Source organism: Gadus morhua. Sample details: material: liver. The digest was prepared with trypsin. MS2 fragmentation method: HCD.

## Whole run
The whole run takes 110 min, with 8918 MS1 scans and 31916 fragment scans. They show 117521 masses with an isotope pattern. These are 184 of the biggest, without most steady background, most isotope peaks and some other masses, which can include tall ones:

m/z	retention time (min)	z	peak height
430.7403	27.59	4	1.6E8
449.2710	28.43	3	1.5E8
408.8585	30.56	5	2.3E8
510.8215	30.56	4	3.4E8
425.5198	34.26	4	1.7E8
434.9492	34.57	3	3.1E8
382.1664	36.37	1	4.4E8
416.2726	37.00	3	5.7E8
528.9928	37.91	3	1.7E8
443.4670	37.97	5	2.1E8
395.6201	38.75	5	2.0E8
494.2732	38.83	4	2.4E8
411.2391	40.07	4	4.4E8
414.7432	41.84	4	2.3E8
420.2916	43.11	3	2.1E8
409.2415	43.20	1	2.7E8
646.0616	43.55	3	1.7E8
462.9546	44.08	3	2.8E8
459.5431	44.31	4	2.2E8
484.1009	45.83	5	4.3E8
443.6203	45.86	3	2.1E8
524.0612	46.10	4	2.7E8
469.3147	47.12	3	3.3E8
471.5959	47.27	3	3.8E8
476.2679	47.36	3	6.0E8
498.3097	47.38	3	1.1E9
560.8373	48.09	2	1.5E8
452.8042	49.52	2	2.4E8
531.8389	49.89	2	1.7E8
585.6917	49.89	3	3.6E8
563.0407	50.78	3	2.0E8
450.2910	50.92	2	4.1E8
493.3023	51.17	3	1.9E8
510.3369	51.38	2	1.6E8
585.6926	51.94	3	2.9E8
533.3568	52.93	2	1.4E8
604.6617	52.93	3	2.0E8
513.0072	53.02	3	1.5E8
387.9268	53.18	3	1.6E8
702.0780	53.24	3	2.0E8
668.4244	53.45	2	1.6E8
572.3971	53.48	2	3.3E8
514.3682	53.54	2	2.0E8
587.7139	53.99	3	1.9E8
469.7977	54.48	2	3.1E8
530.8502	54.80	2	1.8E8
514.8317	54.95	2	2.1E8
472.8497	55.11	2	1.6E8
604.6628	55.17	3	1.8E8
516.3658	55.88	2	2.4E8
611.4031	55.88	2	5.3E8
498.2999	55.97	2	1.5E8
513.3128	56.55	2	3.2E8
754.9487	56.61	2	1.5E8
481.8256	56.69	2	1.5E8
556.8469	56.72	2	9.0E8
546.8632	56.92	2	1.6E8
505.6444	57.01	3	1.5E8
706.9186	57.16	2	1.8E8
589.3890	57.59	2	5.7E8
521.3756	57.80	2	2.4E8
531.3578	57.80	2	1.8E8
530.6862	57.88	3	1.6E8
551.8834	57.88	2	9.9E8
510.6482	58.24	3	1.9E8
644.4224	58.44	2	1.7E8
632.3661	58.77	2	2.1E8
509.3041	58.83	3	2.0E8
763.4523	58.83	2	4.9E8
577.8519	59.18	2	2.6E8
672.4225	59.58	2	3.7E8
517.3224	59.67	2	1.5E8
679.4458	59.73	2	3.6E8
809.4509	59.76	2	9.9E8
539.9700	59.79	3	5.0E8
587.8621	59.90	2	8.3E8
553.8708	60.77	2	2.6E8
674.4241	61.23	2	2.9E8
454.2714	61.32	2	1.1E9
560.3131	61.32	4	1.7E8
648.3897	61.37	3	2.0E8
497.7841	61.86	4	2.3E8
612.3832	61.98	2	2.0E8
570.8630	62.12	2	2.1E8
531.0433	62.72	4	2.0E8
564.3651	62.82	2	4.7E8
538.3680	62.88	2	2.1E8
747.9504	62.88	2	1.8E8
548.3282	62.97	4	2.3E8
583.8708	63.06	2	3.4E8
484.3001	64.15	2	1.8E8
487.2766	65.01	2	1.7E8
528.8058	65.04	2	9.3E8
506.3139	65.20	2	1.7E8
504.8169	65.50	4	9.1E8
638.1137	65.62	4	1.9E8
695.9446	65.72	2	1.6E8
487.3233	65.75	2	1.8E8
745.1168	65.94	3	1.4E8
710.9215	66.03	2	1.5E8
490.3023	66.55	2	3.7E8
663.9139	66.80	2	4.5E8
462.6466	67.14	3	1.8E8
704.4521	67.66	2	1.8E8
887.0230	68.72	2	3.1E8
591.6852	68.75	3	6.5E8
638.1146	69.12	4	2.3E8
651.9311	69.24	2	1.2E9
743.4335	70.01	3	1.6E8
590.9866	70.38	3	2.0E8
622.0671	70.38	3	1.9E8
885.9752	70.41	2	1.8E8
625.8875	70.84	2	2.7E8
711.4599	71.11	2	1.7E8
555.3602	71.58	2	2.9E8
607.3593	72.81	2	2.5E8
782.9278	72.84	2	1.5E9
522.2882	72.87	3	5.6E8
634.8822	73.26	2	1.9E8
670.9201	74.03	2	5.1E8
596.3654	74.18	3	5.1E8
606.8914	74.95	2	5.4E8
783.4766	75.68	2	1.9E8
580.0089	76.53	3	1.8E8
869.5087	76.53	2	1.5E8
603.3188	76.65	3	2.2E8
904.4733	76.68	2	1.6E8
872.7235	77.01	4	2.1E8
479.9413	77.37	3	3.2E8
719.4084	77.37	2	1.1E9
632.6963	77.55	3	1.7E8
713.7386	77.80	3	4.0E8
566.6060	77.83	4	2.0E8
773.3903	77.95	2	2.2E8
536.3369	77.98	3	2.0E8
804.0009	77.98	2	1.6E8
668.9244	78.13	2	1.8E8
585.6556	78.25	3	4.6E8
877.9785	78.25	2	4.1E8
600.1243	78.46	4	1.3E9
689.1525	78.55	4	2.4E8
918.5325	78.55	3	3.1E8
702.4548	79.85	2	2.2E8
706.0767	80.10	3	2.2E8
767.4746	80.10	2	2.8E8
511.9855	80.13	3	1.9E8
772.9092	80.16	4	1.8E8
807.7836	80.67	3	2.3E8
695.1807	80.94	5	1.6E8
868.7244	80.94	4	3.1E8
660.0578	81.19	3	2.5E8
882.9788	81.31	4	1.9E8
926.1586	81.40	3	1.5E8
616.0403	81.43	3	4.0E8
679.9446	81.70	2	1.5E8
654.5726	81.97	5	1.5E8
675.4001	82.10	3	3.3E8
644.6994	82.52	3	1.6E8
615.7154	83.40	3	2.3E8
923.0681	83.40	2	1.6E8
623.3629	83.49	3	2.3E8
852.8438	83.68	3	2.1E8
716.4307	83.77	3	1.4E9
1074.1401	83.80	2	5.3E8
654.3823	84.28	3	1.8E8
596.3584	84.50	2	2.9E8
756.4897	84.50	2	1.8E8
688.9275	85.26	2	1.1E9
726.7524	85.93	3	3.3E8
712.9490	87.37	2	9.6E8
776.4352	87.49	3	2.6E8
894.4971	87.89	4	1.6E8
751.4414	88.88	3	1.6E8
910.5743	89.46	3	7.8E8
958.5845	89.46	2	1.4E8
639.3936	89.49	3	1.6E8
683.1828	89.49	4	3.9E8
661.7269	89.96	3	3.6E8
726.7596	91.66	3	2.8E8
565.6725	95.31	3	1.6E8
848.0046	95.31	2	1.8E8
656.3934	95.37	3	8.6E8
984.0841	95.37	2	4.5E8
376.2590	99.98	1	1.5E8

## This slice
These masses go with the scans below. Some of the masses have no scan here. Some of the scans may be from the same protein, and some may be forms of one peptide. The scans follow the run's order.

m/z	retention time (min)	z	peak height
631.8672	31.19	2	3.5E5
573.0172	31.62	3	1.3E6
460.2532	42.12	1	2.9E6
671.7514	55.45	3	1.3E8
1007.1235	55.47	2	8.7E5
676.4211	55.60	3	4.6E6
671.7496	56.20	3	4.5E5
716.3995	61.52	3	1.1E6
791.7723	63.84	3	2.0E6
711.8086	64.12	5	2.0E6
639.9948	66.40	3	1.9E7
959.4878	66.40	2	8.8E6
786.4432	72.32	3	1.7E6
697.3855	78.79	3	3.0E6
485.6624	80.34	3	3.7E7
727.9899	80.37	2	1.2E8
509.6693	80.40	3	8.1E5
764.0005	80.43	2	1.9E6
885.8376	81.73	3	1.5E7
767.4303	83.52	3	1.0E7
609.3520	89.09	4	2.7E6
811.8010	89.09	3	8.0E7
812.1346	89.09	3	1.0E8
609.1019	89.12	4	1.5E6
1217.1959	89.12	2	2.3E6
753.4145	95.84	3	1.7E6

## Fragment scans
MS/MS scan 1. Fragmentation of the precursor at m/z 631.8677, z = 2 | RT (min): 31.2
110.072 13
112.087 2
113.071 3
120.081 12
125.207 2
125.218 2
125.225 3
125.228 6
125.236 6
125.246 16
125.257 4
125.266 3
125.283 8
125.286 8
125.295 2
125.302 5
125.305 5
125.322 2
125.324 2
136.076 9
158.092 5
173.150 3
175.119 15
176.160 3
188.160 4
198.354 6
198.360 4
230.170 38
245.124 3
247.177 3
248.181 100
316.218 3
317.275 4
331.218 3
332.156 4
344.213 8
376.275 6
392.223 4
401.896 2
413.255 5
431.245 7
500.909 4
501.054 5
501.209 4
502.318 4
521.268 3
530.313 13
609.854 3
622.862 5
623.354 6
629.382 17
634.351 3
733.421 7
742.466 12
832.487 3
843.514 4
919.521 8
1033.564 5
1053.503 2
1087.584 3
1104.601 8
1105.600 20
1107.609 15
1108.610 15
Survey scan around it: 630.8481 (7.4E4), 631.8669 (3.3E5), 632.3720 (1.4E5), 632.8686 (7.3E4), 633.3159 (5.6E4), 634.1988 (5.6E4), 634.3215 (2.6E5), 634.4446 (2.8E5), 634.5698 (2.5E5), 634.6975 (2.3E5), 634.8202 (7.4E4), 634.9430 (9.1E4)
Fragment annotation: 175.119 = y1, 521.268 = y5, 634.351 = y6, 733.421 = y7, 832.487 = y8, 919.521 = y9, 344.213 = b1, 431.245 = b2, 530.313 = b3, 629.382 = b4, 742.466 = b5, 843.514 = b6, 158.092 = y1-NH3, 245.124 = y2-NH3, 332.156 = y3-NH3, 316.218 = a1, 502.318 = a3, 622.862 = parent-H2O++, 623.354 = parent-NH3++, 112.087 = Imm-R-NH3, 230.170 = cleaved tag
Proposed peptide: (tmt)-NSVVLTASSR - almost certain

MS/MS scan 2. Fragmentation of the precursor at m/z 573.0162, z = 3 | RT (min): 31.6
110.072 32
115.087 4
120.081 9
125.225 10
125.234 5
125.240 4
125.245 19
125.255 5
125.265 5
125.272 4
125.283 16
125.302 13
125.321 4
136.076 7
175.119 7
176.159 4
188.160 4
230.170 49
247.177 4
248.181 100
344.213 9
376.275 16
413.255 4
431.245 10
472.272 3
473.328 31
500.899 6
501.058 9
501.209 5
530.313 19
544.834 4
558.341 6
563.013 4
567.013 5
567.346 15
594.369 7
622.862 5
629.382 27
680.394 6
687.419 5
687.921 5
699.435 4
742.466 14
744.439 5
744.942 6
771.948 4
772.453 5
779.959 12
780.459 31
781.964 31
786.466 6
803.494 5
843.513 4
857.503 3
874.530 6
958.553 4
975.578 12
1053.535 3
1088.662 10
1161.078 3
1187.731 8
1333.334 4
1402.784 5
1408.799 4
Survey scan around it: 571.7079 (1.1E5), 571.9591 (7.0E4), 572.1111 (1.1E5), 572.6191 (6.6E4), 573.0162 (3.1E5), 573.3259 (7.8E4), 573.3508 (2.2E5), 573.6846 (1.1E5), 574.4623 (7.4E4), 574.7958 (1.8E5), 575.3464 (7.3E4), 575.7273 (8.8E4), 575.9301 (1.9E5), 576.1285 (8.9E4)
Against scan 1, this peptide measures about 454.31 Da heavier. Recurring here: that scan's b1, b2, b3, b4, b5 and b6. Shifted by that mass: that scan's y5 to 975.578 (y7 here), y6 to 1088.662 (y8 here), y7 to 1187.731 (y9 here).
Fragment annotation: 376.275 = y1, 473.328 = y2, 803.494 = y5, 874.530 = y6, 975.578 = y7, 1088.662 = y8, 544.834 = y8++, 1187.731 = y9, 594.369 = y9++, 687.419 = y11++, 344.213 = b1, 431.245 = b2, 530.313 = b3, 629.382 = b4, 742.466 = b5, 843.513 = b6, 622.862 = b10++, 699.435 = y4-NH3, 786.466 = y5-NH3, 857.503 = y6-NH3, 958.553 = y7-NH3, 567.013 = parent-H2O+++, 567.346 = parent-NH3+++, 230.170 = cleaved tag, 687.921 = y11++ isotope
Proposed peptide: (tmt)-NSVVLTASSRPK(tmt) - almost certain

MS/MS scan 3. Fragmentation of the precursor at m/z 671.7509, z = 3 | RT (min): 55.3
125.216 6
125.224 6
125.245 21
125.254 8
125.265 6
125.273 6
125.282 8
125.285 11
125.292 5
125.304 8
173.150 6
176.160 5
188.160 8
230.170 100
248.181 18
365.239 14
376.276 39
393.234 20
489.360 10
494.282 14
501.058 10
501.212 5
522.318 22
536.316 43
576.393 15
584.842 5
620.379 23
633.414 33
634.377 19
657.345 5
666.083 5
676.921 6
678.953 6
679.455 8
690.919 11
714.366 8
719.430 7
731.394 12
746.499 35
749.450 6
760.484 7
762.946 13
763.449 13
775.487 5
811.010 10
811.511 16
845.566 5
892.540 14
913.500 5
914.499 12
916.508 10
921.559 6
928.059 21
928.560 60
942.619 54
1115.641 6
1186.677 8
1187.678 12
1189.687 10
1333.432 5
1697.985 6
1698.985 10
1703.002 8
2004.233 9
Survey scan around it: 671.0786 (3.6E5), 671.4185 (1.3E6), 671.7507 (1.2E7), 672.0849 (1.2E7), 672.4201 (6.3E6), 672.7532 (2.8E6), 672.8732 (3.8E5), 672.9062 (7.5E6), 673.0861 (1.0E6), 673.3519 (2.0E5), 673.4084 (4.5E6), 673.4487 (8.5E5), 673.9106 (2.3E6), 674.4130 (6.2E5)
Fragment annotation: 376.276 = y1, 489.360 = y2, 576.393 = y3, 633.414 = y4, 746.499 = y5, 845.566 = y6, 942.619 = y7, 678.953 = y9++, 760.484 = y10++, 811.010 = y11++, 393.234 = b1, 494.282 = b2, 657.345 = b3, 714.366 = b4, 536.316 = b5++, 584.842 = b6++, 634.377 = b7++, 690.919 = b8++, 719.430 = b9++, 762.946 = b10++, 365.239 = a1, 230.170 = cleaved tag, 679.455 = y9++ isotope, 763.449 = b10++ isotope, 811.511 = y11++ isotope
Proposed peptide: (tmt)-YTYGK(tmt)PVLGSIK(tmt) - almost certain

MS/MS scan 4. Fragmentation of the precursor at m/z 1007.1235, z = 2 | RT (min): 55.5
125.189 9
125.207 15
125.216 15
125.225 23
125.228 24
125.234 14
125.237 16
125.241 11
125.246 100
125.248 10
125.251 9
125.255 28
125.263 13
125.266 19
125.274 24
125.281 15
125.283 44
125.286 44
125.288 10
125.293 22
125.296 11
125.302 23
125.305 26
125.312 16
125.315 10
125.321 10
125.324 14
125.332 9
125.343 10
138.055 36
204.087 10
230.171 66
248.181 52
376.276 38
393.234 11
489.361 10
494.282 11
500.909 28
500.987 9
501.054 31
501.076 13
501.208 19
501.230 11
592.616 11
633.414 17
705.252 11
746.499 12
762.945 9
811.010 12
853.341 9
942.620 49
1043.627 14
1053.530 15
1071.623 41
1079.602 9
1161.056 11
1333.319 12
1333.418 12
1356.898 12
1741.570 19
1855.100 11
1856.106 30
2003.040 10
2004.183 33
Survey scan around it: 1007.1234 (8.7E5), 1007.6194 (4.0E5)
Same neutral mass as scan 3, in a different charge state and at about the same time. Shared peaks include scan 3's b2, b10++, y1, y2, y4, y5, y7 and y11++.
Fragment annotation: 376.276 = y1, 489.361 = y2, 633.414 = y4, 746.499 = y5, 942.620 = y7, 1356.898 = y9, 811.010 = y11++, 393.234 = b1, 494.282 = b2, 1071.623 = b5, 762.945 = b10++, 1043.627 = a5, 230.171 = cleaved tag
Proposed peptide: (tmt)-YTYGK(tmt)PVLGSIK(tmt) - almost certain

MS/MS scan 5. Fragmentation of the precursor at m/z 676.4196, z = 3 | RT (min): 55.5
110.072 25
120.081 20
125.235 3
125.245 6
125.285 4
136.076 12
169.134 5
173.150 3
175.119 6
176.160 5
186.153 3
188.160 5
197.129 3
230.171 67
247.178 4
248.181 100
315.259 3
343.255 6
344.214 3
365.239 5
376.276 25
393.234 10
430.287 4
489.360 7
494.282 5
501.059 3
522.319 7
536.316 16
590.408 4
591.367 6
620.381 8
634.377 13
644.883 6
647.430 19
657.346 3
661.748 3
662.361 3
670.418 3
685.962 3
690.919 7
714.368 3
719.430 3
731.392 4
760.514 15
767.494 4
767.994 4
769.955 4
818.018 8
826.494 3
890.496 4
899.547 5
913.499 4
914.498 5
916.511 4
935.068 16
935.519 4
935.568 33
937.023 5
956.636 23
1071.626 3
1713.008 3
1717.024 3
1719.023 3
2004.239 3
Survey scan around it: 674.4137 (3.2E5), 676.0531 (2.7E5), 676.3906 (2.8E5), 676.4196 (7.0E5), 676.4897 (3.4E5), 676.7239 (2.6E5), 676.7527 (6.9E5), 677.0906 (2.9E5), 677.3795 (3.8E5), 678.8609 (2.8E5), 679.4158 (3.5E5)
Fragment annotation: 376.276 = y1, 489.360 = y2, 590.408 = y3, 647.430 = y4, 760.514 = y5, 956.636 = y7, 685.962 = y9++, 767.494 = y10++, 818.018 = y11++, 393.234 = b1, 494.282 = b2, 657.346 = b3, 714.368 = b4, 1071.626 = b5, 536.316 = b5++, 634.377 = b7++, 690.919 = b8++, 719.430 = b9++, 769.955 = b10++, 826.494 = b11++, 365.239 = a1, 670.418 = parent-H2O+++, 136.076 = Imm-Y, 230.171 = cleaved tag, 767.994 = y10++ isotope
Proposed peptide: (tmt)-YTYGK(tmt)PVLGTIK(tmt) - almost certain

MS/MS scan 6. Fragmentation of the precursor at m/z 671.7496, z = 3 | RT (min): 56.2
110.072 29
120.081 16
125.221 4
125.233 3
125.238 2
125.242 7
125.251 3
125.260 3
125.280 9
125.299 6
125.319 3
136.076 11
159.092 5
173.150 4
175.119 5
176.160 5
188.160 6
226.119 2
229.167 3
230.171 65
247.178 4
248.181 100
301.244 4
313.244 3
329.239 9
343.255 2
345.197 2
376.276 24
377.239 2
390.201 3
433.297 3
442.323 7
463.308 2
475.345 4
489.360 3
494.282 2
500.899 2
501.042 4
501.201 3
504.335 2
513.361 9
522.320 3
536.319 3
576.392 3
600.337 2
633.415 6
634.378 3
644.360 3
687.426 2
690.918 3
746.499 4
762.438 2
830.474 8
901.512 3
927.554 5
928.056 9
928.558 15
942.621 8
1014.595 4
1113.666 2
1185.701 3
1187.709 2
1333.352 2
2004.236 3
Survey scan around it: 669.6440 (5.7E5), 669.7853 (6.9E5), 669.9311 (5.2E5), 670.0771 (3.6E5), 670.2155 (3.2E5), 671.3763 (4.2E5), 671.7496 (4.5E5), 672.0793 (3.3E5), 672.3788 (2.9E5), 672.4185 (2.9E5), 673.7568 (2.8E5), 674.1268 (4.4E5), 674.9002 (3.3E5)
Same precursor as scan 3. Recurring here: scan 3's b7++, b8++, y1, y2, y3, y4, y5 and y7.
Fragment annotation: 376.276 = y1, 489.360 = y2, 576.392 = y3, 633.415 = y4, 746.499 = y5, 942.621 = y7, 494.282 = b2, 536.319 = b5++, 634.378 = b7++, 690.918 = b8++, 136.076 = Imm-Y, 230.171 = cleaved tag
Proposed peptide: (tmt)-YTYGK(tmt)PVLGSIK(tmt) - highly likely

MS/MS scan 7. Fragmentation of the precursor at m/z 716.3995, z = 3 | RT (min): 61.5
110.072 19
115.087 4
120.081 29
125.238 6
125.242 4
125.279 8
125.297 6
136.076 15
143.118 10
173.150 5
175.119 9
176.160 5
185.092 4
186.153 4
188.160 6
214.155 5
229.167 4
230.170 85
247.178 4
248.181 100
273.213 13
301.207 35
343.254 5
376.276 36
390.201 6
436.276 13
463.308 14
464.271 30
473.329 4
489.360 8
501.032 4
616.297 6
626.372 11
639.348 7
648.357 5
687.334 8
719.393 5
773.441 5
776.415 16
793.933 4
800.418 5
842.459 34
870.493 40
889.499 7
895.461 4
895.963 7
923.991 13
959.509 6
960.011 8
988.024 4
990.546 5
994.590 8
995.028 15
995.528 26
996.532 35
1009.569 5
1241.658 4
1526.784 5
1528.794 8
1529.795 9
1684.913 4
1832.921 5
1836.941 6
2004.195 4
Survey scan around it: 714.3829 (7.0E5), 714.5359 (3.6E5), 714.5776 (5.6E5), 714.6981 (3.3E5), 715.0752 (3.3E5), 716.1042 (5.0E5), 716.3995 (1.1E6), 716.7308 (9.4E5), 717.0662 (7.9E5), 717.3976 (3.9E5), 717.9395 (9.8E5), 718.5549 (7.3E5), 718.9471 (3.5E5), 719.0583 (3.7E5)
Fragment annotation: 376.276 = y1, 463.308 = y2, 626.372 = y3, 773.441 = y4, 870.493 = y5, 793.933 = y12++, 842.459 = y13++, 923.991 = y14++, 301.207 = b1, 464.271 = b2, 648.357 = b4, 719.393 = b5, 776.415 = b6, 889.499 = b7, 990.546 = b8, 639.348 = b10++, 1009.569 = y6-NH3, 1241.658 = y8-NH3, 273.213 = a1, 436.276 = a2, 185.092 = int PS, 120.081 = Imm-F, 136.076 = Imm-Y, 230.170 = cleaved tag
Proposed peptide: (tmt)-AYPSAGLTMRPFYSK(tmt) - almost certain

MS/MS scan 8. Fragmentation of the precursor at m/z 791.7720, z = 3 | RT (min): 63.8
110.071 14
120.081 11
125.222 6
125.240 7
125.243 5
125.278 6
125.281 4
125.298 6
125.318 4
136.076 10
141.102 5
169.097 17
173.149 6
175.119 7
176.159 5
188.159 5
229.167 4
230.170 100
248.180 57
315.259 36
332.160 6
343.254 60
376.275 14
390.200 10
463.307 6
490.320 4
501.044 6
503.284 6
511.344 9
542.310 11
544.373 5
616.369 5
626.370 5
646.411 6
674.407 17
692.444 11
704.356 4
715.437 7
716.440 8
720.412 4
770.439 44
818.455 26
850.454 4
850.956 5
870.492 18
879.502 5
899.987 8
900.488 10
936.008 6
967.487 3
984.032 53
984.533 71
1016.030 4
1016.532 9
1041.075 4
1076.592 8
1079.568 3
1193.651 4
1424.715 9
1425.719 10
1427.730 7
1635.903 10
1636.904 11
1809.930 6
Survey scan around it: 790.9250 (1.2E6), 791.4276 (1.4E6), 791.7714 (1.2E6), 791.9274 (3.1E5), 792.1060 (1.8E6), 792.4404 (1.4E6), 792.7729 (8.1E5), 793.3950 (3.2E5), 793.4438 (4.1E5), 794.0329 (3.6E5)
Relative to scan 7, the neutral mass is about 226.12 Da heavier. The peaks in common include that scan's y1, y2, y3 and y5.
Fragment annotation: 376.275 = y1, 463.307 = y2, 626.370 = y3, 870.492 = y5, 850.454 = y13++, 1016.030 = y16++, 343.254 = b1, 511.344 = b3, 674.407 = b4, 1635.903 = y13-CH4SO, 818.455 = y13-CH4SO++, 984.032 = y16-CH4SO++, 315.259 = a1, 646.411 = a4, 770.439 = parent-CH4SO+++, 332.160 = int PAY, 120.081 = Imm-F, 136.076 = Imm-Y, 230.170 = cleaved tag, 850.956 = y13++ isotope, 984.533 = y16-CH4SO++ isotope, 1016.532 = y16++ isotope, 1636.904 = y13-CH4SO isotope
Proposed peptide: (tmt)-LPAYPSAGLTM(ox)RPFYSK(tmt) - almost certain

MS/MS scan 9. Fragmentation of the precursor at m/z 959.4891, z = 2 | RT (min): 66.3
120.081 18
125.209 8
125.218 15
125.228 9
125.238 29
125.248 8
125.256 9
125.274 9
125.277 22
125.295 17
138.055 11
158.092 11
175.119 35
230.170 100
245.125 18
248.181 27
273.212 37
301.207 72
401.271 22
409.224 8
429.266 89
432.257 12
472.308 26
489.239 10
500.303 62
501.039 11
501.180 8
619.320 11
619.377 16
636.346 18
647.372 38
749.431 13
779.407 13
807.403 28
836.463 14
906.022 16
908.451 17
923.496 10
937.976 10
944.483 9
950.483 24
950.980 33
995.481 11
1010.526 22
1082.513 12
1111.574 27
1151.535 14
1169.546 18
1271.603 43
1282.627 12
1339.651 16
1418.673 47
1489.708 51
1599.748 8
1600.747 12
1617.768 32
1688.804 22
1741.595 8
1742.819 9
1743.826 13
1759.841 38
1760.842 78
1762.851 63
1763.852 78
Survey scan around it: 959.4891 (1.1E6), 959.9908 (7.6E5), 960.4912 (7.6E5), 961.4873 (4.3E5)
Fragment annotation: 175.119 = y1, 432.257 = y4, 636.346 = y6, 749.431 = y7, 836.463 = y8, 923.496 = y9, 1010.526 = y10, 1111.574 = y11, 1271.603 = y12, 1418.673 = y13, 1489.708 = y14, 1617.768 = y15, 301.207 = b1, 429.266 = b2, 500.303 = b3, 647.372 = b4, 807.403 = b5, 908.451 = b6, 995.481 = b7, 1082.513 = b8, 1169.546 = b9, 1282.627 = b10, 1339.651 = b11, 158.092 = y1-NH3, 245.125 = y2-NH3, 619.320 = y6-NH3, 1599.748 = y15-H2O, 1600.747 = y15-NH3, 1151.535 = b9-H2O, 273.212 = a1, 401.271 = a2, 472.308 = a3, 619.377 = a4, 779.407 = a5, 950.483 = parent-H2O++, 950.980 = parent-NH3++, 120.081 = Imm-F, 230.170 = cleaved tag
Proposed peptide: (tmt)-AQAFC(cam)TSSSLGFGLSR - almost certain

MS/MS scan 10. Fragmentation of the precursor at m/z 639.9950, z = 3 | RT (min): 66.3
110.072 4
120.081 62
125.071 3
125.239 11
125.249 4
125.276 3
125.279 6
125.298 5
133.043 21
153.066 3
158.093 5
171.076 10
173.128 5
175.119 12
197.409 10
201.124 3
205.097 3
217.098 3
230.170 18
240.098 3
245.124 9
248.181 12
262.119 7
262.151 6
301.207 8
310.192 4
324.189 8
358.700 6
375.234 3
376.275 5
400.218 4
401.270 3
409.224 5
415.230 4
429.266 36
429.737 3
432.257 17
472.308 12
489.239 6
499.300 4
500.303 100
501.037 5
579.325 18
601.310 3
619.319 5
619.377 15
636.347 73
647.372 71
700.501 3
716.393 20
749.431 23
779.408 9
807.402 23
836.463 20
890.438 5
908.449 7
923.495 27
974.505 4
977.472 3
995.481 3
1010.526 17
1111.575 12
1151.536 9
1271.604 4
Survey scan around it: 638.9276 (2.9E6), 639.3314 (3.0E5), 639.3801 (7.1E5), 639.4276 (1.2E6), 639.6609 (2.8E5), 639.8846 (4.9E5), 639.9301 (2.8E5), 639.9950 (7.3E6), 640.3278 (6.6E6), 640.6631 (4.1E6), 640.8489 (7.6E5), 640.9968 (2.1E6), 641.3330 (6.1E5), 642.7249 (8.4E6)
The same neutral mass as scan 9, in a different charge state and at about the same time. Shared peaks include scan 9's y4, y6, y7, y8, y9, y10, y11 and y12.
Fragment annotation: 175.119 = y1, 262.151 = y2, 375.234 = y3, 432.257 = y4, 579.325 = y5, 636.347 = y6, 749.431 = y7, 836.463 = y8, 923.495 = y9, 1010.526 = y10, 1111.575 = y11, 1271.604 = y12, 301.207 = b1, 429.266 = b2, 500.303 = b3, 647.372 = b4, 807.402 = b5, 908.449 = b6, 995.481 = b7, 158.093 = y1-NH3, 245.124 = y2-NH3, 415.230 = y4-NH3, 619.319 = y6-NH3, 890.438 = b6-H2O, 977.472 = b7-H2O, 1151.536 = b9-H2O, 401.270 = a2, 472.308 = a3, 619.377 = a4, 779.408 = a5, 173.128 = int SL-CO, 201.124 = int SL, 205.097 = int GF, 262.119 = int GFG, 120.081 = Imm-F, 133.043 = Imm-C(cam), 230.170 = cleaved tag
Proposed peptide: (tmt)-AQAFC(cam)TSSSLGFGLSR - almost certain

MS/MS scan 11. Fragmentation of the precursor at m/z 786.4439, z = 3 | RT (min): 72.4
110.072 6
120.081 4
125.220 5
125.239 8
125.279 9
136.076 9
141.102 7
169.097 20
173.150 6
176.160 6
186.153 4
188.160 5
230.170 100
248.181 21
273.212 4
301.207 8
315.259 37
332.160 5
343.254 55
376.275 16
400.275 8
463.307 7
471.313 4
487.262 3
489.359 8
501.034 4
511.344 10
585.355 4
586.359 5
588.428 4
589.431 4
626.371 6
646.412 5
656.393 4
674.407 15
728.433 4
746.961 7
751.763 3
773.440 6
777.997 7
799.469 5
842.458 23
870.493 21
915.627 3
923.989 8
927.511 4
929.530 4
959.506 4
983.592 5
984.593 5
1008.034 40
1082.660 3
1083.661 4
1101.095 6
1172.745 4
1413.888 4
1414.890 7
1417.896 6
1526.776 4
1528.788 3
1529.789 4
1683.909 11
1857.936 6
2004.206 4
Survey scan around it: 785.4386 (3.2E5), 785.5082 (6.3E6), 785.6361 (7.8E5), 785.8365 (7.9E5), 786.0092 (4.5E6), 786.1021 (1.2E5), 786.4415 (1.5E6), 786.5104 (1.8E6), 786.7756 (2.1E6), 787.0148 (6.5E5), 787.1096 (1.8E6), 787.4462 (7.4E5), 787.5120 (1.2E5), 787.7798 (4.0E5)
Relative to scan 8, this peptide measures about 15.98 Da lighter. Recurring here: scan 8's b1, b3, b4, y1, y2, y3 and y5. Shifted by that mass, divided by the ion's charge: that scan's y13++ to 842.458, y16++ to 1008.034.
Fragment annotation: 376.275 = y1, 463.307 = y2, 626.371 = y3, 773.440 = y4, 870.493 = y5, 1683.909 = y13, 842.458 = y13++, 923.989 = y14++, 959.506 = y15++, 1008.034 = y16++, 343.254 = b1, 511.344 = b3, 674.407 = b4, 929.530 = b7, 656.393 = b4-H2O, 315.259 = a1, 646.412 = a4, 141.102 = int PA-CO, 169.097 = int PA, 332.160 = int PAY, 120.081 = Imm-F, 136.076 = Imm-Y, 230.170 = cleaved tag
Proposed peptide: (tmt)-LPAYPSAGLTMRPFYSK(tmt) - almost certain

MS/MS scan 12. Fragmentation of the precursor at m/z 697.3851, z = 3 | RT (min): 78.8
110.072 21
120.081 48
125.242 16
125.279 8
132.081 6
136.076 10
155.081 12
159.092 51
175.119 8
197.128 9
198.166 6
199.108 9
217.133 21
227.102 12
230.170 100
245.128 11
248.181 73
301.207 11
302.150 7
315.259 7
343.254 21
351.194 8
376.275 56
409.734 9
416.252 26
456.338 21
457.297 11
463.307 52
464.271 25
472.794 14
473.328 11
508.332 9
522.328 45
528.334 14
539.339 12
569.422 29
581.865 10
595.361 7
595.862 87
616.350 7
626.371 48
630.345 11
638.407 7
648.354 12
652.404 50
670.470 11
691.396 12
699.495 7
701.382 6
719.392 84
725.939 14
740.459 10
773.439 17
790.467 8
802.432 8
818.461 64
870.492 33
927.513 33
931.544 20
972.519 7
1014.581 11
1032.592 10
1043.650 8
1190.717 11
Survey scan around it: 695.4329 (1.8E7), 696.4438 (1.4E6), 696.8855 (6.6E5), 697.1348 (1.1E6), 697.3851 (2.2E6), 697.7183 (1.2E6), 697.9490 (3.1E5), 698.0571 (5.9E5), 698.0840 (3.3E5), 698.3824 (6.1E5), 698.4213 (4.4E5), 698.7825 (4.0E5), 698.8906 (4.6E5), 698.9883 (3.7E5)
Fragment annotation: 376.275 = y1, 463.307 = y2, 626.371 = y3, 773.439 = y4, 870.492 = y5, 927.513 = y6, 301.207 = b1, 464.271 = b2, 648.354 = b4, 719.392 = b5, 818.461 = b6, 931.544 = b7, 1032.592 = b8, 630.345 = b4-H2O, 701.382 = b5-H2O, 1014.581 = b8-H2O, 691.396 = a5, 790.467 = a6, 302.150 = int GPF, 120.081 = Imm-F, 136.076 = Imm-Y, 230.170 = cleaved tag
Proposed peptide: (tmt)-AYPSAVLTMGPFYSK(tmt) - almost certain

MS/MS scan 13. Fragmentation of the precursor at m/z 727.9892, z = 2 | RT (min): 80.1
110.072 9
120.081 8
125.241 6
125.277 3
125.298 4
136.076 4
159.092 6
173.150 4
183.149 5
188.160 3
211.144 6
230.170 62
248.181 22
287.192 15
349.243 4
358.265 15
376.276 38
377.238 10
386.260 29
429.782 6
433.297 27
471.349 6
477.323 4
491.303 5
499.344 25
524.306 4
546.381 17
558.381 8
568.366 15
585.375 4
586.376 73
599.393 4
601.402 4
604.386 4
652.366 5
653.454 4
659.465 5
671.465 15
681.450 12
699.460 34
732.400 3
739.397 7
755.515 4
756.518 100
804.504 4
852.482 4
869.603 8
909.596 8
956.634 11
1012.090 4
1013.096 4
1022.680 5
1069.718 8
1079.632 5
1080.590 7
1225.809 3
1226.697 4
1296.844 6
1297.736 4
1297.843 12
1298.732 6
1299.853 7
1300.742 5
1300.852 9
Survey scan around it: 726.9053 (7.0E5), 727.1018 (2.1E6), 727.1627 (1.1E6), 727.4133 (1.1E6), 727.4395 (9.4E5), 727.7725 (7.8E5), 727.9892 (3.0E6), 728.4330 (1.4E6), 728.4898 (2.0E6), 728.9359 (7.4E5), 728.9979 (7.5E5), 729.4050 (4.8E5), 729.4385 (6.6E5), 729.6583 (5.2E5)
Fragment annotation: 376.276 = y1, 433.297 = y2, 546.381 = y3, 659.465 = y4, 756.518 = y5, 869.603 = y6, 956.634 = y7, 1069.718 = y8, 287.192 = b1, 386.260 = b2, 499.344 = b3, 586.376 = b4, 699.460 = b5, 909.596 = b7, 1022.680 = b8, 568.366 = b4-H2O, 681.450 = b5-H2O, 358.265 = a2, 471.349 = a3, 558.381 = a4, 671.465 = a5, 183.149 = int IP-CO, 211.144 = int IP, 230.170 = cleaved tag
Proposed peptide: (tmt)-GVLSIPLLGK(tmt) - almost certain

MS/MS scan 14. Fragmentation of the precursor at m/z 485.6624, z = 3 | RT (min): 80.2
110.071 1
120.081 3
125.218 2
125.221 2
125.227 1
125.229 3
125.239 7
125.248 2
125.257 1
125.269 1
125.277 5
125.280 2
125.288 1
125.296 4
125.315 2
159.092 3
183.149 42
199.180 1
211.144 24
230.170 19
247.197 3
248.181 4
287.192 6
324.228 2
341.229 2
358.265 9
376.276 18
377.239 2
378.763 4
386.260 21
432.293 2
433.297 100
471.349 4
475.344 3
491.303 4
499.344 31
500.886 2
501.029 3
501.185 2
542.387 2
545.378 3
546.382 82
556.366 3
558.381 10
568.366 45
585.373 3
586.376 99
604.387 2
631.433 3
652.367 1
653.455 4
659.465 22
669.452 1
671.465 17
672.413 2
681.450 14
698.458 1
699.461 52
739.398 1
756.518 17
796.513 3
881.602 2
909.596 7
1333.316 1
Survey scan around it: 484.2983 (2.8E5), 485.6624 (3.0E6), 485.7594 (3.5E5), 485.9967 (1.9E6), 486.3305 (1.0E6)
Same neutral mass as scan 13, at another charge and at about the same time. Shared peaks include scan 13's b4, b5, b7, y1, y2, y3, y4 and y5.
Fragment annotation: 376.276 = y1, 433.297 = y2, 546.382 = y3, 659.465 = y4, 756.518 = y5, 378.763 = y5++, 287.192 = b1, 386.260 = b2, 499.344 = b3, 586.376 = b4, 699.461 = b5, 796.513 = b6, 909.596 = b7, 568.366 = b4-H2O, 681.450 = b5-H2O, 358.265 = a2, 471.349 = a3, 558.381 = a4, 671.465 = a5, 881.602 = a7, 183.149 = int IP-CO, 211.144 = int IP, 324.228 = int IPL, 230.170 = cleaved tag
Proposed peptide: (tmt)-GVLSIPLLGK(tmt) - almost certain

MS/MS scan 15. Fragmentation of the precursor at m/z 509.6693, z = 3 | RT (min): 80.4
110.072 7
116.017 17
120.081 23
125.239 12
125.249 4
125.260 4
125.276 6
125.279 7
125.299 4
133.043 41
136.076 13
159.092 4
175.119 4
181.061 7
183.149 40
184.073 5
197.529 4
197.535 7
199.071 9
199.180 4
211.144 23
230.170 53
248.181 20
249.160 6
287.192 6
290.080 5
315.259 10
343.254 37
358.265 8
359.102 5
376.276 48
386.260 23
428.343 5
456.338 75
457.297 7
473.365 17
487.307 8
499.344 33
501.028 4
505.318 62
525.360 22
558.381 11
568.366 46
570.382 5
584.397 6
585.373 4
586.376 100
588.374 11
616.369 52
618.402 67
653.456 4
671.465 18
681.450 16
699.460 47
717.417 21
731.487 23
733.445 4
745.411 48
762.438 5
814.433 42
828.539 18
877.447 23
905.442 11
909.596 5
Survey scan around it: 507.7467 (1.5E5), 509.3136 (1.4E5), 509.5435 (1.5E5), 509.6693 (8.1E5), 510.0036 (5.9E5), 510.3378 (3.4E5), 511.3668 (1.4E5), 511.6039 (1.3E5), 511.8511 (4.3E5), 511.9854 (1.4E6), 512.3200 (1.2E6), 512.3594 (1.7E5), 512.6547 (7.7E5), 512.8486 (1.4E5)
Fragment annotation: 376.276 = y1, 505.318 = y2, 618.402 = y3, 731.487 = y4, 828.539 = y5, 287.192 = b1, 386.260 = b2, 499.344 = b3, 586.376 = b4, 699.460 = b5, 909.596 = b7, 487.307 = y2-H2O, 568.366 = b4-H2O, 681.450 = b5-H2O, 358.265 = a2, 558.381 = a4, 671.465 = a5, 230.170 = cleaved tag
Proposed peptide: (tmt)-GVLSIPLLEK(tmt) - almost certain

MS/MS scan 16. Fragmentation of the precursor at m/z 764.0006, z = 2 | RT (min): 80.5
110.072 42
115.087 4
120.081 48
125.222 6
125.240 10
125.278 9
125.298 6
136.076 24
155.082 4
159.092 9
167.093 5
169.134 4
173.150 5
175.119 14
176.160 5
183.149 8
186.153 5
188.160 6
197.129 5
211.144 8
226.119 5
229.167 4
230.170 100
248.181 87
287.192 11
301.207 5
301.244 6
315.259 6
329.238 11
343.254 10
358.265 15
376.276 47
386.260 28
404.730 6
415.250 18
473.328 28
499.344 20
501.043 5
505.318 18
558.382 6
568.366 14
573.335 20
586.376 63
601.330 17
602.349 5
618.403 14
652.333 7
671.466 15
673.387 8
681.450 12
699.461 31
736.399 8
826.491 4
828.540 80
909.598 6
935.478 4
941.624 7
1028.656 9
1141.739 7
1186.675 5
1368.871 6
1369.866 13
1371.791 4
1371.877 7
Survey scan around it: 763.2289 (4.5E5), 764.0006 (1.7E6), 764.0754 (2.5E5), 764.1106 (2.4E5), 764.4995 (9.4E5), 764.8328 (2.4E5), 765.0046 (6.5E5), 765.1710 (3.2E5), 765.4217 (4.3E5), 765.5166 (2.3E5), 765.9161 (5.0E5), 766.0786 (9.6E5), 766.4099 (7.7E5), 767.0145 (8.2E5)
The same neutral mass as scan 15, in a different charge state and at about the same time. Recurring here: scan 15's b3, b4, b5, b7, y1, y2, y3 and y5.
Fragment annotation: 376.276 = y1, 505.318 = y2, 618.403 = y3, 828.540 = y5, 941.624 = y6, 1028.656 = y7, 1141.739 = y8, 287.192 = b1, 386.260 = b2, 499.344 = b3, 586.376 = b4, 699.461 = b5, 909.598 = b7, 568.366 = b4-H2O, 681.450 = b5-H2O, 358.265 = a2, 558.382 = a4, 671.466 = a5, 230.170 = cleaved tag
Proposed peptide: (tmt)-GVLSIPLLEK(tmt) - almost certain

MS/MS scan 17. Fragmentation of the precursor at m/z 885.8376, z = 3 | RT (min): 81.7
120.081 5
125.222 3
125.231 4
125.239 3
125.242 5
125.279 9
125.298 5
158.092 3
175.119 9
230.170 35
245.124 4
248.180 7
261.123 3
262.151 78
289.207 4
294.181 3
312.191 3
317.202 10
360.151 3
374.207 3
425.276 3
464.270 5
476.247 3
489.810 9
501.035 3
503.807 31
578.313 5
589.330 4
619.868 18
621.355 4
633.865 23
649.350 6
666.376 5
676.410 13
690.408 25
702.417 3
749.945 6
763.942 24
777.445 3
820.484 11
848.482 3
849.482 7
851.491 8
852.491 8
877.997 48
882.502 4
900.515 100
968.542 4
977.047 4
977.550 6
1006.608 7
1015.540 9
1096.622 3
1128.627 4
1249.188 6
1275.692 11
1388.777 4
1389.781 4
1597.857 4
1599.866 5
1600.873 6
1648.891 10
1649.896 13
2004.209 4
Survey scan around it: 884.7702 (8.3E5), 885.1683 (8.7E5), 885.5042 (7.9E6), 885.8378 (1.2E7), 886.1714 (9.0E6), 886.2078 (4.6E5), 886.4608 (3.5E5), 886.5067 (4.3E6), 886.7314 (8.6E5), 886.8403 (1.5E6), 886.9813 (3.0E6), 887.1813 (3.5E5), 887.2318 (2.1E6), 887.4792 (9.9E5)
Fragment annotation: 175.119 = y1, 262.151 = y2, 476.247 = y4, 589.330 = y5, 702.417 = y6, 900.515 = y8, 1015.540 = y9, 1128.627 = y10, 1275.692 = y11, 1388.777 = y12, 1648.891 = y14, 317.202 = b1, 464.270 = b2, 578.313 = b4, 649.350 = b5, 1006.608 = b6, 503.807 = b6++, 633.865 = b8++, 690.408 = b9++, 763.942 = b10++, 820.484 = b11++, 877.997 = b12++, 977.047 = b14++, 158.092 = y1-NH3, 245.124 = y2-NH3, 360.151 = y3-NH3, 882.502 = y8-H2O, 968.542 = b14-NH3++, 289.207 = a1, 621.355 = a5, 261.123 = int PY, 294.181 = int PTL-H2O, 312.191 = int PTL, 374.207 = int PYI, 425.276 = int PTLI, 120.081 = Imm-F, 230.170 = cleaved tag, 977.550 = b14++ isotope, 1389.781 = y12 isotope, 1649.896 = y14 isotope
Proposed peptide: (tmt)-SFGGAK(tmt)PYIFIDPTLIVDSR picked at isotope +1 - almost certain

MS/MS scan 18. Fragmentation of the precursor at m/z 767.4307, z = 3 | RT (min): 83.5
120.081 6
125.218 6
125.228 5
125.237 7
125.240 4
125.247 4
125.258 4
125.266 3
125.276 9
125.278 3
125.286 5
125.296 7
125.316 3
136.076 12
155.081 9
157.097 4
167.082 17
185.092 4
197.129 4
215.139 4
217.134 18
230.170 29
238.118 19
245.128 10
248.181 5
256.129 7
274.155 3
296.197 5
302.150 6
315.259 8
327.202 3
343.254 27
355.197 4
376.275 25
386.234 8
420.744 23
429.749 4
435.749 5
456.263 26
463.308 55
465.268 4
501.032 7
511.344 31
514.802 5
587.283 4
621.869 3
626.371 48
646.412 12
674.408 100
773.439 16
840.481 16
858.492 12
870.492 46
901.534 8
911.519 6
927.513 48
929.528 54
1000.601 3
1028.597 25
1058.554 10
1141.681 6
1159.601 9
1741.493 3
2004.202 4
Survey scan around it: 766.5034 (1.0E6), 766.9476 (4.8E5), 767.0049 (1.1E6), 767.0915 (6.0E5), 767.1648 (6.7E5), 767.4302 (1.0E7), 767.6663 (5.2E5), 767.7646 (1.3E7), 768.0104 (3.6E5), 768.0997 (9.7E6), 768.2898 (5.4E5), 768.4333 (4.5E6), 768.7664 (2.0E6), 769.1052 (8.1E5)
Compared with scan 12, this peptide measures about 210.14 Da heavier. Recurring here: scan 12's y1, y2, y3, y4, y5 and y6. Shifted by that mass: scan 12's b1 to 511.344 (b3 here), b2 to 674.408 (b4 here), b4 to 858.492 (b6 here), b5 to 929.528 (b7 here), b6 to 1028.597 (b8 here).
Fragment annotation: 376.275 = y1, 463.308 = y2, 626.371 = y3, 773.439 = y4, 870.492 = y5, 435.749 = y5++, 927.513 = y6, 1058.554 = y7, 1159.601 = y8, 343.254 = b1, 511.344 = b3, 674.408 = b4, 858.492 = b6, 929.528 = b7, 1028.597 = b8, 1141.681 = b9, 840.481 = b6-H2O, 911.519 = b7-H2O, 315.259 = a1, 646.412 = a4, 901.534 = a7, 1000.601 = a8, 155.081 = int GP, 157.097 = int PS-CO, 167.082 = int PS-H2O, 185.092 = int PS, 197.129 = int LT-H2O, 215.139 = int LT, 217.134 = int PF-CO, 238.118 = int PSA-H2O, 245.128 = int PF, 256.129 = int PSA, 302.150 = int GPF, 355.197 = int PSAV, 587.283 = int PAYPSA, 120.081 = Imm-F, 136.076 = Imm-Y, 230.170 = cleaved tag
Proposed peptide: (tmt)-LPAYPSAVLTMGPFYSK(tmt) - almost certain

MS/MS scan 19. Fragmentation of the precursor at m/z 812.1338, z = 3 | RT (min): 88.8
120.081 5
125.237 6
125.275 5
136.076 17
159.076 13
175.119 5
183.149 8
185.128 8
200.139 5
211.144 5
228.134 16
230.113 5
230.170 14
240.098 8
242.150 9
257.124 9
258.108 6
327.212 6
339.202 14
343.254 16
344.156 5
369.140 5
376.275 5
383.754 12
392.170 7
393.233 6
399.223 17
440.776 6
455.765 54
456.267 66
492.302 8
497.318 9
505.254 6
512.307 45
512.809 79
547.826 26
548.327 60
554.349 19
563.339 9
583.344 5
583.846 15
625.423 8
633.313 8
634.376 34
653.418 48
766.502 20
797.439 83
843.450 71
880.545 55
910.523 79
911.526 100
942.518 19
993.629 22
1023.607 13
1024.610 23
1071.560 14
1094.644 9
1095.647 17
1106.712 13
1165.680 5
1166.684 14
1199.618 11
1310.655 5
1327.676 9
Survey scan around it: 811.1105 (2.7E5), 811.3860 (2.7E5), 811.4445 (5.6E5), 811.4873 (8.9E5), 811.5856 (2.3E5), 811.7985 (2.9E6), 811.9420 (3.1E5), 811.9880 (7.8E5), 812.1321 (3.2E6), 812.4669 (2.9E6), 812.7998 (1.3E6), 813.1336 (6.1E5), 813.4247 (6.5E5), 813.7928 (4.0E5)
Fragment annotation: 175.119 = y1, 392.170 = y3, 505.254 = y4, 633.313 = y5, 843.450 = y7, 942.518 = y8, 1071.560 = y9, 1199.618 = y10, 1327.676 = y11, 343.254 = b1, 554.349 = b3, 653.418 = b4, 766.502 = b5, 880.545 = b6, 993.629 = b7, 1106.712 = b8, 1310.655 = y11-NH3, 625.423 = a4, 339.202 = int PIQ, 230.170 = cleaved tag
Proposed peptide: (tmt)-LPNVINILQQEVPIQIC(cam)GR picked at isotope +1 - almost certain

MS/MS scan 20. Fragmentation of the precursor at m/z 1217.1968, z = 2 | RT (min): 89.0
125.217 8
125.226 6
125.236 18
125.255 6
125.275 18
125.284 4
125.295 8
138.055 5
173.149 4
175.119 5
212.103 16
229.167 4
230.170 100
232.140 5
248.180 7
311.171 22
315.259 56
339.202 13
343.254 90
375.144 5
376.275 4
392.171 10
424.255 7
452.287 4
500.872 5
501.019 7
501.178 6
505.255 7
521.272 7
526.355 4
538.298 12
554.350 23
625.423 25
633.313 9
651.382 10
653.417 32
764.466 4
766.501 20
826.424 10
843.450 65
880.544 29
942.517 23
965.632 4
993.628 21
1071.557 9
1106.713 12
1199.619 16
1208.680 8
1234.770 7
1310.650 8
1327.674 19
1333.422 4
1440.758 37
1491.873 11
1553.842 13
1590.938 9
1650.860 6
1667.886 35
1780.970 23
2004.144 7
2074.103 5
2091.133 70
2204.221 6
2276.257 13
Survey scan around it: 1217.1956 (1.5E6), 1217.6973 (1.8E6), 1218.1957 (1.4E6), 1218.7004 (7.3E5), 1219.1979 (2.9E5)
Fragment annotation: 175.119 = y1, 232.140 = y2, 392.171 = y3, 505.255 = y4, 633.313 = y5, 843.450 = y7, 942.517 = y8, 1071.557 = y9, 1199.619 = y10, 1327.674 = y11, 1440.758 = y12, 1553.842 = y13, 1667.886 = y14, 1780.970 = y15, 2091.133 = y18, 343.254 = b1, 554.350 = b3, 653.417 = b4, 766.501 = b5, 880.544 = b6, 993.628 = b7, 1106.713 = b8, 1234.770 = b9, 1491.873 = b11, 1590.938 = b12, 375.144 = y3-NH3, 826.424 = y7-NH3, 1310.650 = y11-NH3, 1650.860 = y14-NH3, 2074.103 = y18-NH3, 315.259 = a1, 526.355 = a3, 625.423 = a4, 965.632 = a7, 1208.680 = parent-NH3++, 212.103 = int PN, 311.171 = int PNV, 339.202 = int PIQ, 424.255 = int PNVI, 452.287 = int PIQI, 538.298 = int PNVIN, 651.382 = int PNVINI, 230.170 = cleaved tag
Proposed peptide: (tmt)-LPNVINILQQEVPIQIC(cam)GR - almost certain

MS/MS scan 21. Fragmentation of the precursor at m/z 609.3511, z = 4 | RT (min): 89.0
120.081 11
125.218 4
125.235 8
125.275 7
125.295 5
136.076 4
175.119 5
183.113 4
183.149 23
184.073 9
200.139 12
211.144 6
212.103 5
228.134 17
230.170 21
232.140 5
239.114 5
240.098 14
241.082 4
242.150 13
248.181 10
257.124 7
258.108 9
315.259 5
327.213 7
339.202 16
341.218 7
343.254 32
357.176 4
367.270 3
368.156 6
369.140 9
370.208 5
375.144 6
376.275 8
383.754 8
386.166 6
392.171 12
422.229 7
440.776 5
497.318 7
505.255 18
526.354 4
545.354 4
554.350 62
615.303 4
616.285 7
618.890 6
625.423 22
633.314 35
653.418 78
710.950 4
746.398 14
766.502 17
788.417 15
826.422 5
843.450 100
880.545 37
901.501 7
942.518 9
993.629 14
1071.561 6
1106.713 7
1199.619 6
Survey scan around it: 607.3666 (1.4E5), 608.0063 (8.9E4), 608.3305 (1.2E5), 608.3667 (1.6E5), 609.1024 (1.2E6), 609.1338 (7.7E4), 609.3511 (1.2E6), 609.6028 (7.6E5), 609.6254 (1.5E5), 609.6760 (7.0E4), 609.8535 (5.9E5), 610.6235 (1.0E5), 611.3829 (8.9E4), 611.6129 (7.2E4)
Fragment annotation: 175.119 = y1, 232.140 = y2, 392.171 = y3, 505.255 = y4, 633.314 = y5, 746.398 = y6, 843.450 = y7, 422.229 = y7++, 942.518 = y8, 1071.561 = y9, 1199.619 = y10, 343.254 = b1, 554.350 = b3, 653.418 = b4, 766.502 = b5, 880.545 = b6, 993.629 = b7, 1106.713 = b8, 375.144 = y3-NH3, 616.285 = y5-NH3, 826.422 = y7-NH3, 315.259 = a1, 526.354 = a3, 625.423 = a4, 183.149 = int PI-CO, 200.139 = int IN-CO, 211.144 = int PI, 212.103 = int PN, 228.134 = int IN, 240.098 = int QE-H2O, 242.150 = int LQ, 257.124 = int QQ, 258.108 = int QE, 339.202 = int PIQ, 341.218 = int INI, 357.176 = int QEV, 368.156 = int QQE-H2O, 370.208 = int LQQ, 386.166 = int QQE, 230.170 = cleaved tag
Proposed peptide: (tmt)-LPNVINILQQEVPIQIC(cam)GR picked at isotope +1 - almost certain

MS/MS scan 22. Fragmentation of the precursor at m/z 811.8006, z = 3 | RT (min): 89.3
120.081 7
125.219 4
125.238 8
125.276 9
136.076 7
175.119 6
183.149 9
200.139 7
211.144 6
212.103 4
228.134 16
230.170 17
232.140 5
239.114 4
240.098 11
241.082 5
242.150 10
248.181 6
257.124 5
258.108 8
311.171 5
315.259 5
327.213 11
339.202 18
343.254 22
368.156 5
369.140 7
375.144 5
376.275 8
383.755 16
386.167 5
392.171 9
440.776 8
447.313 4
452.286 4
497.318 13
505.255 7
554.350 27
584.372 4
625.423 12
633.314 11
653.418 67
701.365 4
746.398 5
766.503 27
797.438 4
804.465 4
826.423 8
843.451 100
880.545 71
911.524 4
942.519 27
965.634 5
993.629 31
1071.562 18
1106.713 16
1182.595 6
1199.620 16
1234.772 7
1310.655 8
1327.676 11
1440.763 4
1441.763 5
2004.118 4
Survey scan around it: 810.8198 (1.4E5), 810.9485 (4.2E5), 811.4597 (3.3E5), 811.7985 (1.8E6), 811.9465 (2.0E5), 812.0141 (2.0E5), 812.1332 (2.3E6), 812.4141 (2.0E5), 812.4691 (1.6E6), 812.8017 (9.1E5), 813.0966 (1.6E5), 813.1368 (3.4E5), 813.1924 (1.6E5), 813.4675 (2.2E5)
The same neutral mass as scan 20, in a different charge state and at about the same time. The peaks in common include that scan's y4, y5, y7, y8, y9, y10, y11 and y12.
Fragment annotation: 175.119 = y1, 232.140 = y2, 392.171 = y3, 505.255 = y4, 633.314 = y5, 746.398 = y6, 843.451 = y7, 942.519 = y8, 1071.562 = y9, 1199.620 = y10, 1327.676 = y11, 1440.763 = y12, 343.254 = b1, 554.350 = b3, 653.418 = b4, 766.503 = b5, 880.545 = b6, 993.629 = b7, 1106.713 = b8, 1234.772 = b9, 375.144 = y3-NH3, 826.423 = y7-NH3, 1182.595 = y10-NH3, 1310.655 = y11-NH3, 315.259 = a1, 625.423 = a4, 965.634 = a7, 183.149 = int PI-CO, 200.139 = int IN-CO, 211.144 = int PI, 212.103 = int PN, 228.134 = int IN, 240.098 = int QE-H2O, 242.150 = int LQ, 257.124 = int QQ, 258.108 = int QE, 311.171 = int PNV, 339.202 = int PIQ, 368.156 = int QQE-H2O, 386.167 = int QQE, 452.286 = int PIQI, 230.170 = cleaved tag, 1441.763 = y12 isotope
Proposed peptide: (tmt)-LPNVINILQQEVPIQIC(cam)GR - almost certain

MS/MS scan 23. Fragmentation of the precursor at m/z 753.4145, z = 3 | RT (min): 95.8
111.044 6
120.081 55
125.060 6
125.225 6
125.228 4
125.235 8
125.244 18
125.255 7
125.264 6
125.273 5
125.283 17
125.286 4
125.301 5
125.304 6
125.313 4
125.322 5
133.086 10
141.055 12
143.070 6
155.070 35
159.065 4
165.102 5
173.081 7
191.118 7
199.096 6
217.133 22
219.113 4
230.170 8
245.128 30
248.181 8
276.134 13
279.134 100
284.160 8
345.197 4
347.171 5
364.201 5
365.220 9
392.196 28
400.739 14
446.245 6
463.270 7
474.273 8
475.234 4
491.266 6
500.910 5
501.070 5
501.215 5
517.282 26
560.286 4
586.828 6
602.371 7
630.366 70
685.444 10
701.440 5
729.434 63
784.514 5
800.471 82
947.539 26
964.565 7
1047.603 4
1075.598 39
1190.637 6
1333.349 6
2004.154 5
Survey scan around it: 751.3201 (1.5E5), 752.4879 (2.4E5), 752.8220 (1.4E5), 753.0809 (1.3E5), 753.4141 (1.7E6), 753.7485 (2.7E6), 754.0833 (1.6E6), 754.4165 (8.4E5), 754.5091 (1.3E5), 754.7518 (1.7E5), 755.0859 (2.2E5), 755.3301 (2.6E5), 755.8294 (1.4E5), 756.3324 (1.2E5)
Fragment annotation: 279.134 = y2, 345.197 = b1, 446.245 = b2, 517.282 = b3, 630.366 = b4, 729.434 = b5, 800.471 = b6, 947.539 = b7, 1075.598 = b8, 602.371 = a4, 701.440 = a5, 1047.603 = a8, 191.118 = int AF-CO, 217.133 = int PF-CO, 219.113 = int AF, 245.128 = int PF, 276.134 = int FQ, 347.171 = int AFQ, 392.196 = int PFF, 491.266 = int PFFV, 120.081 = Imm-F, 230.170 = cleaved tag
Proposed peptide: (tmt)-DTALVAFQPFFVSLTLPY - almost certain

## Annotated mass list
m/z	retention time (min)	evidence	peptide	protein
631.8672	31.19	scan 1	(tmt)-NSVVLTASSR	Uncharacterized protein (A0A8C5C2K9)
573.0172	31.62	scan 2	(tmt)-NSVVLTASSRPK(tmt)	Uncharacterized protein (A0A8C5C2K9)
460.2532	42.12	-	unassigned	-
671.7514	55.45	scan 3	(tmt)-YTYGK(tmt)PVLGSIK(tmt)	Uncharacterized protein (A0A8C5C2K9)
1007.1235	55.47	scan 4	(tmt)-YTYGK(tmt)PVLGSIK(tmt)	Uncharacterized protein (A0A8C5C2K9)
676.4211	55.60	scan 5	(tmt)-YTYGK(tmt)PVLGTIK(tmt)	a variant or close relative of Uncharacterized protein (A0A8C5C2K9)
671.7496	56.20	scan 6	(tmt)-YTYGK(tmt)PVLGSIK(tmt)	Uncharacterized protein (A0A8C5C2K9)
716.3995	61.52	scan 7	(tmt)-AYPSAGLTMRPFYSK(tmt)	a variant or close relative of Uncharacterized protein (A0A8C5C2K9)
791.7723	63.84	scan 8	(tmt)-LPAYPSAGLTM(ox)RPFYSK(tmt)	a variant or close relative of Uncharacterized protein (A0A8C5C2K9)
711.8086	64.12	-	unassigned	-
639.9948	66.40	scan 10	(tmt)-AQAFC(cam)TSSSLGFGLSR	Uncharacterized protein (A0A8C5C2K9)
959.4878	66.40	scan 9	(tmt)-AQAFC(cam)TSSSLGFGLSR	Uncharacterized protein (A0A8C5C2K9)
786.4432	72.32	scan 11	(tmt)-LPAYPSAGLTMRPFYSK(tmt)	a variant or close relative of Uncharacterized protein (A0A8C5C2K9)
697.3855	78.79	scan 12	(tmt)-AYPSAVLTMGPFYSK(tmt)	Uncharacterized protein (A0A8C5C2K9)
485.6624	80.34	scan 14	(tmt)-GVLSIPLLGK(tmt)	Uncharacterized protein (A0A8C5C2K9)
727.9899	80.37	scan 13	(tmt)-GVLSIPLLGK(tmt)	Uncharacterized protein (A0A8C5C2K9)
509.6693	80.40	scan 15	(tmt)-GVLSIPLLEK(tmt)	a variant or close relative of Uncharacterized protein (A0A8C5C2K9)
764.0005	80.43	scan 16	(tmt)-GVLSIPLLEK(tmt)	a variant or close relative of Uncharacterized protein (A0A8C5C2K9)
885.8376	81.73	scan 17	(tmt)-SFGGAK(tmt)PYIFIDPTLIVDSR picked at isotope +1	a variant or close relative of Uncharacterized protein (A0A8C5C2K9)
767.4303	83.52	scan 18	(tmt)-LPAYPSAVLTMGPFYSK(tmt)	Uncharacterized protein (A0A8C5C2K9)
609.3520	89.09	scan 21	(tmt)-LPNVINILQQEVPIQIC(cam)GR picked at isotope +1	Uncharacterized protein (A0A8C5C2K9)
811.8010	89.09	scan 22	(tmt)-LPNVINILQQEVPIQIC(cam)GR	Uncharacterized protein (A0A8C5C2K9)
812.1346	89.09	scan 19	(tmt)-LPNVINILQQEVPIQIC(cam)GR picked at isotope +1	Uncharacterized protein (A0A8C5C2K9)
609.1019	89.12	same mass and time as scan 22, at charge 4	(tmt)-LPNVINILQQEVPIQIC(cam)GR	Uncharacterized protein (A0A8C5C2K9)
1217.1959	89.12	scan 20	(tmt)-LPNVINILQQEVPIQIC(cam)GR	Uncharacterized protein (A0A8C5C2K9)
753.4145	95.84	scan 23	(tmt)-DTALVAFQPFFVSLTLPY	Uncharacterized protein (A0A8C5C2K9)

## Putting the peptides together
- Scans 1, 2, 3, 4, 5, 6, 7, 8, 9, 10, 11, 12, 13, 14, 15, 16, 17, 18, 19, 20, 21, 22 and 23: 14 peptides of Uncharacterized protein (A0A8C5C2K9) or of its close relatives.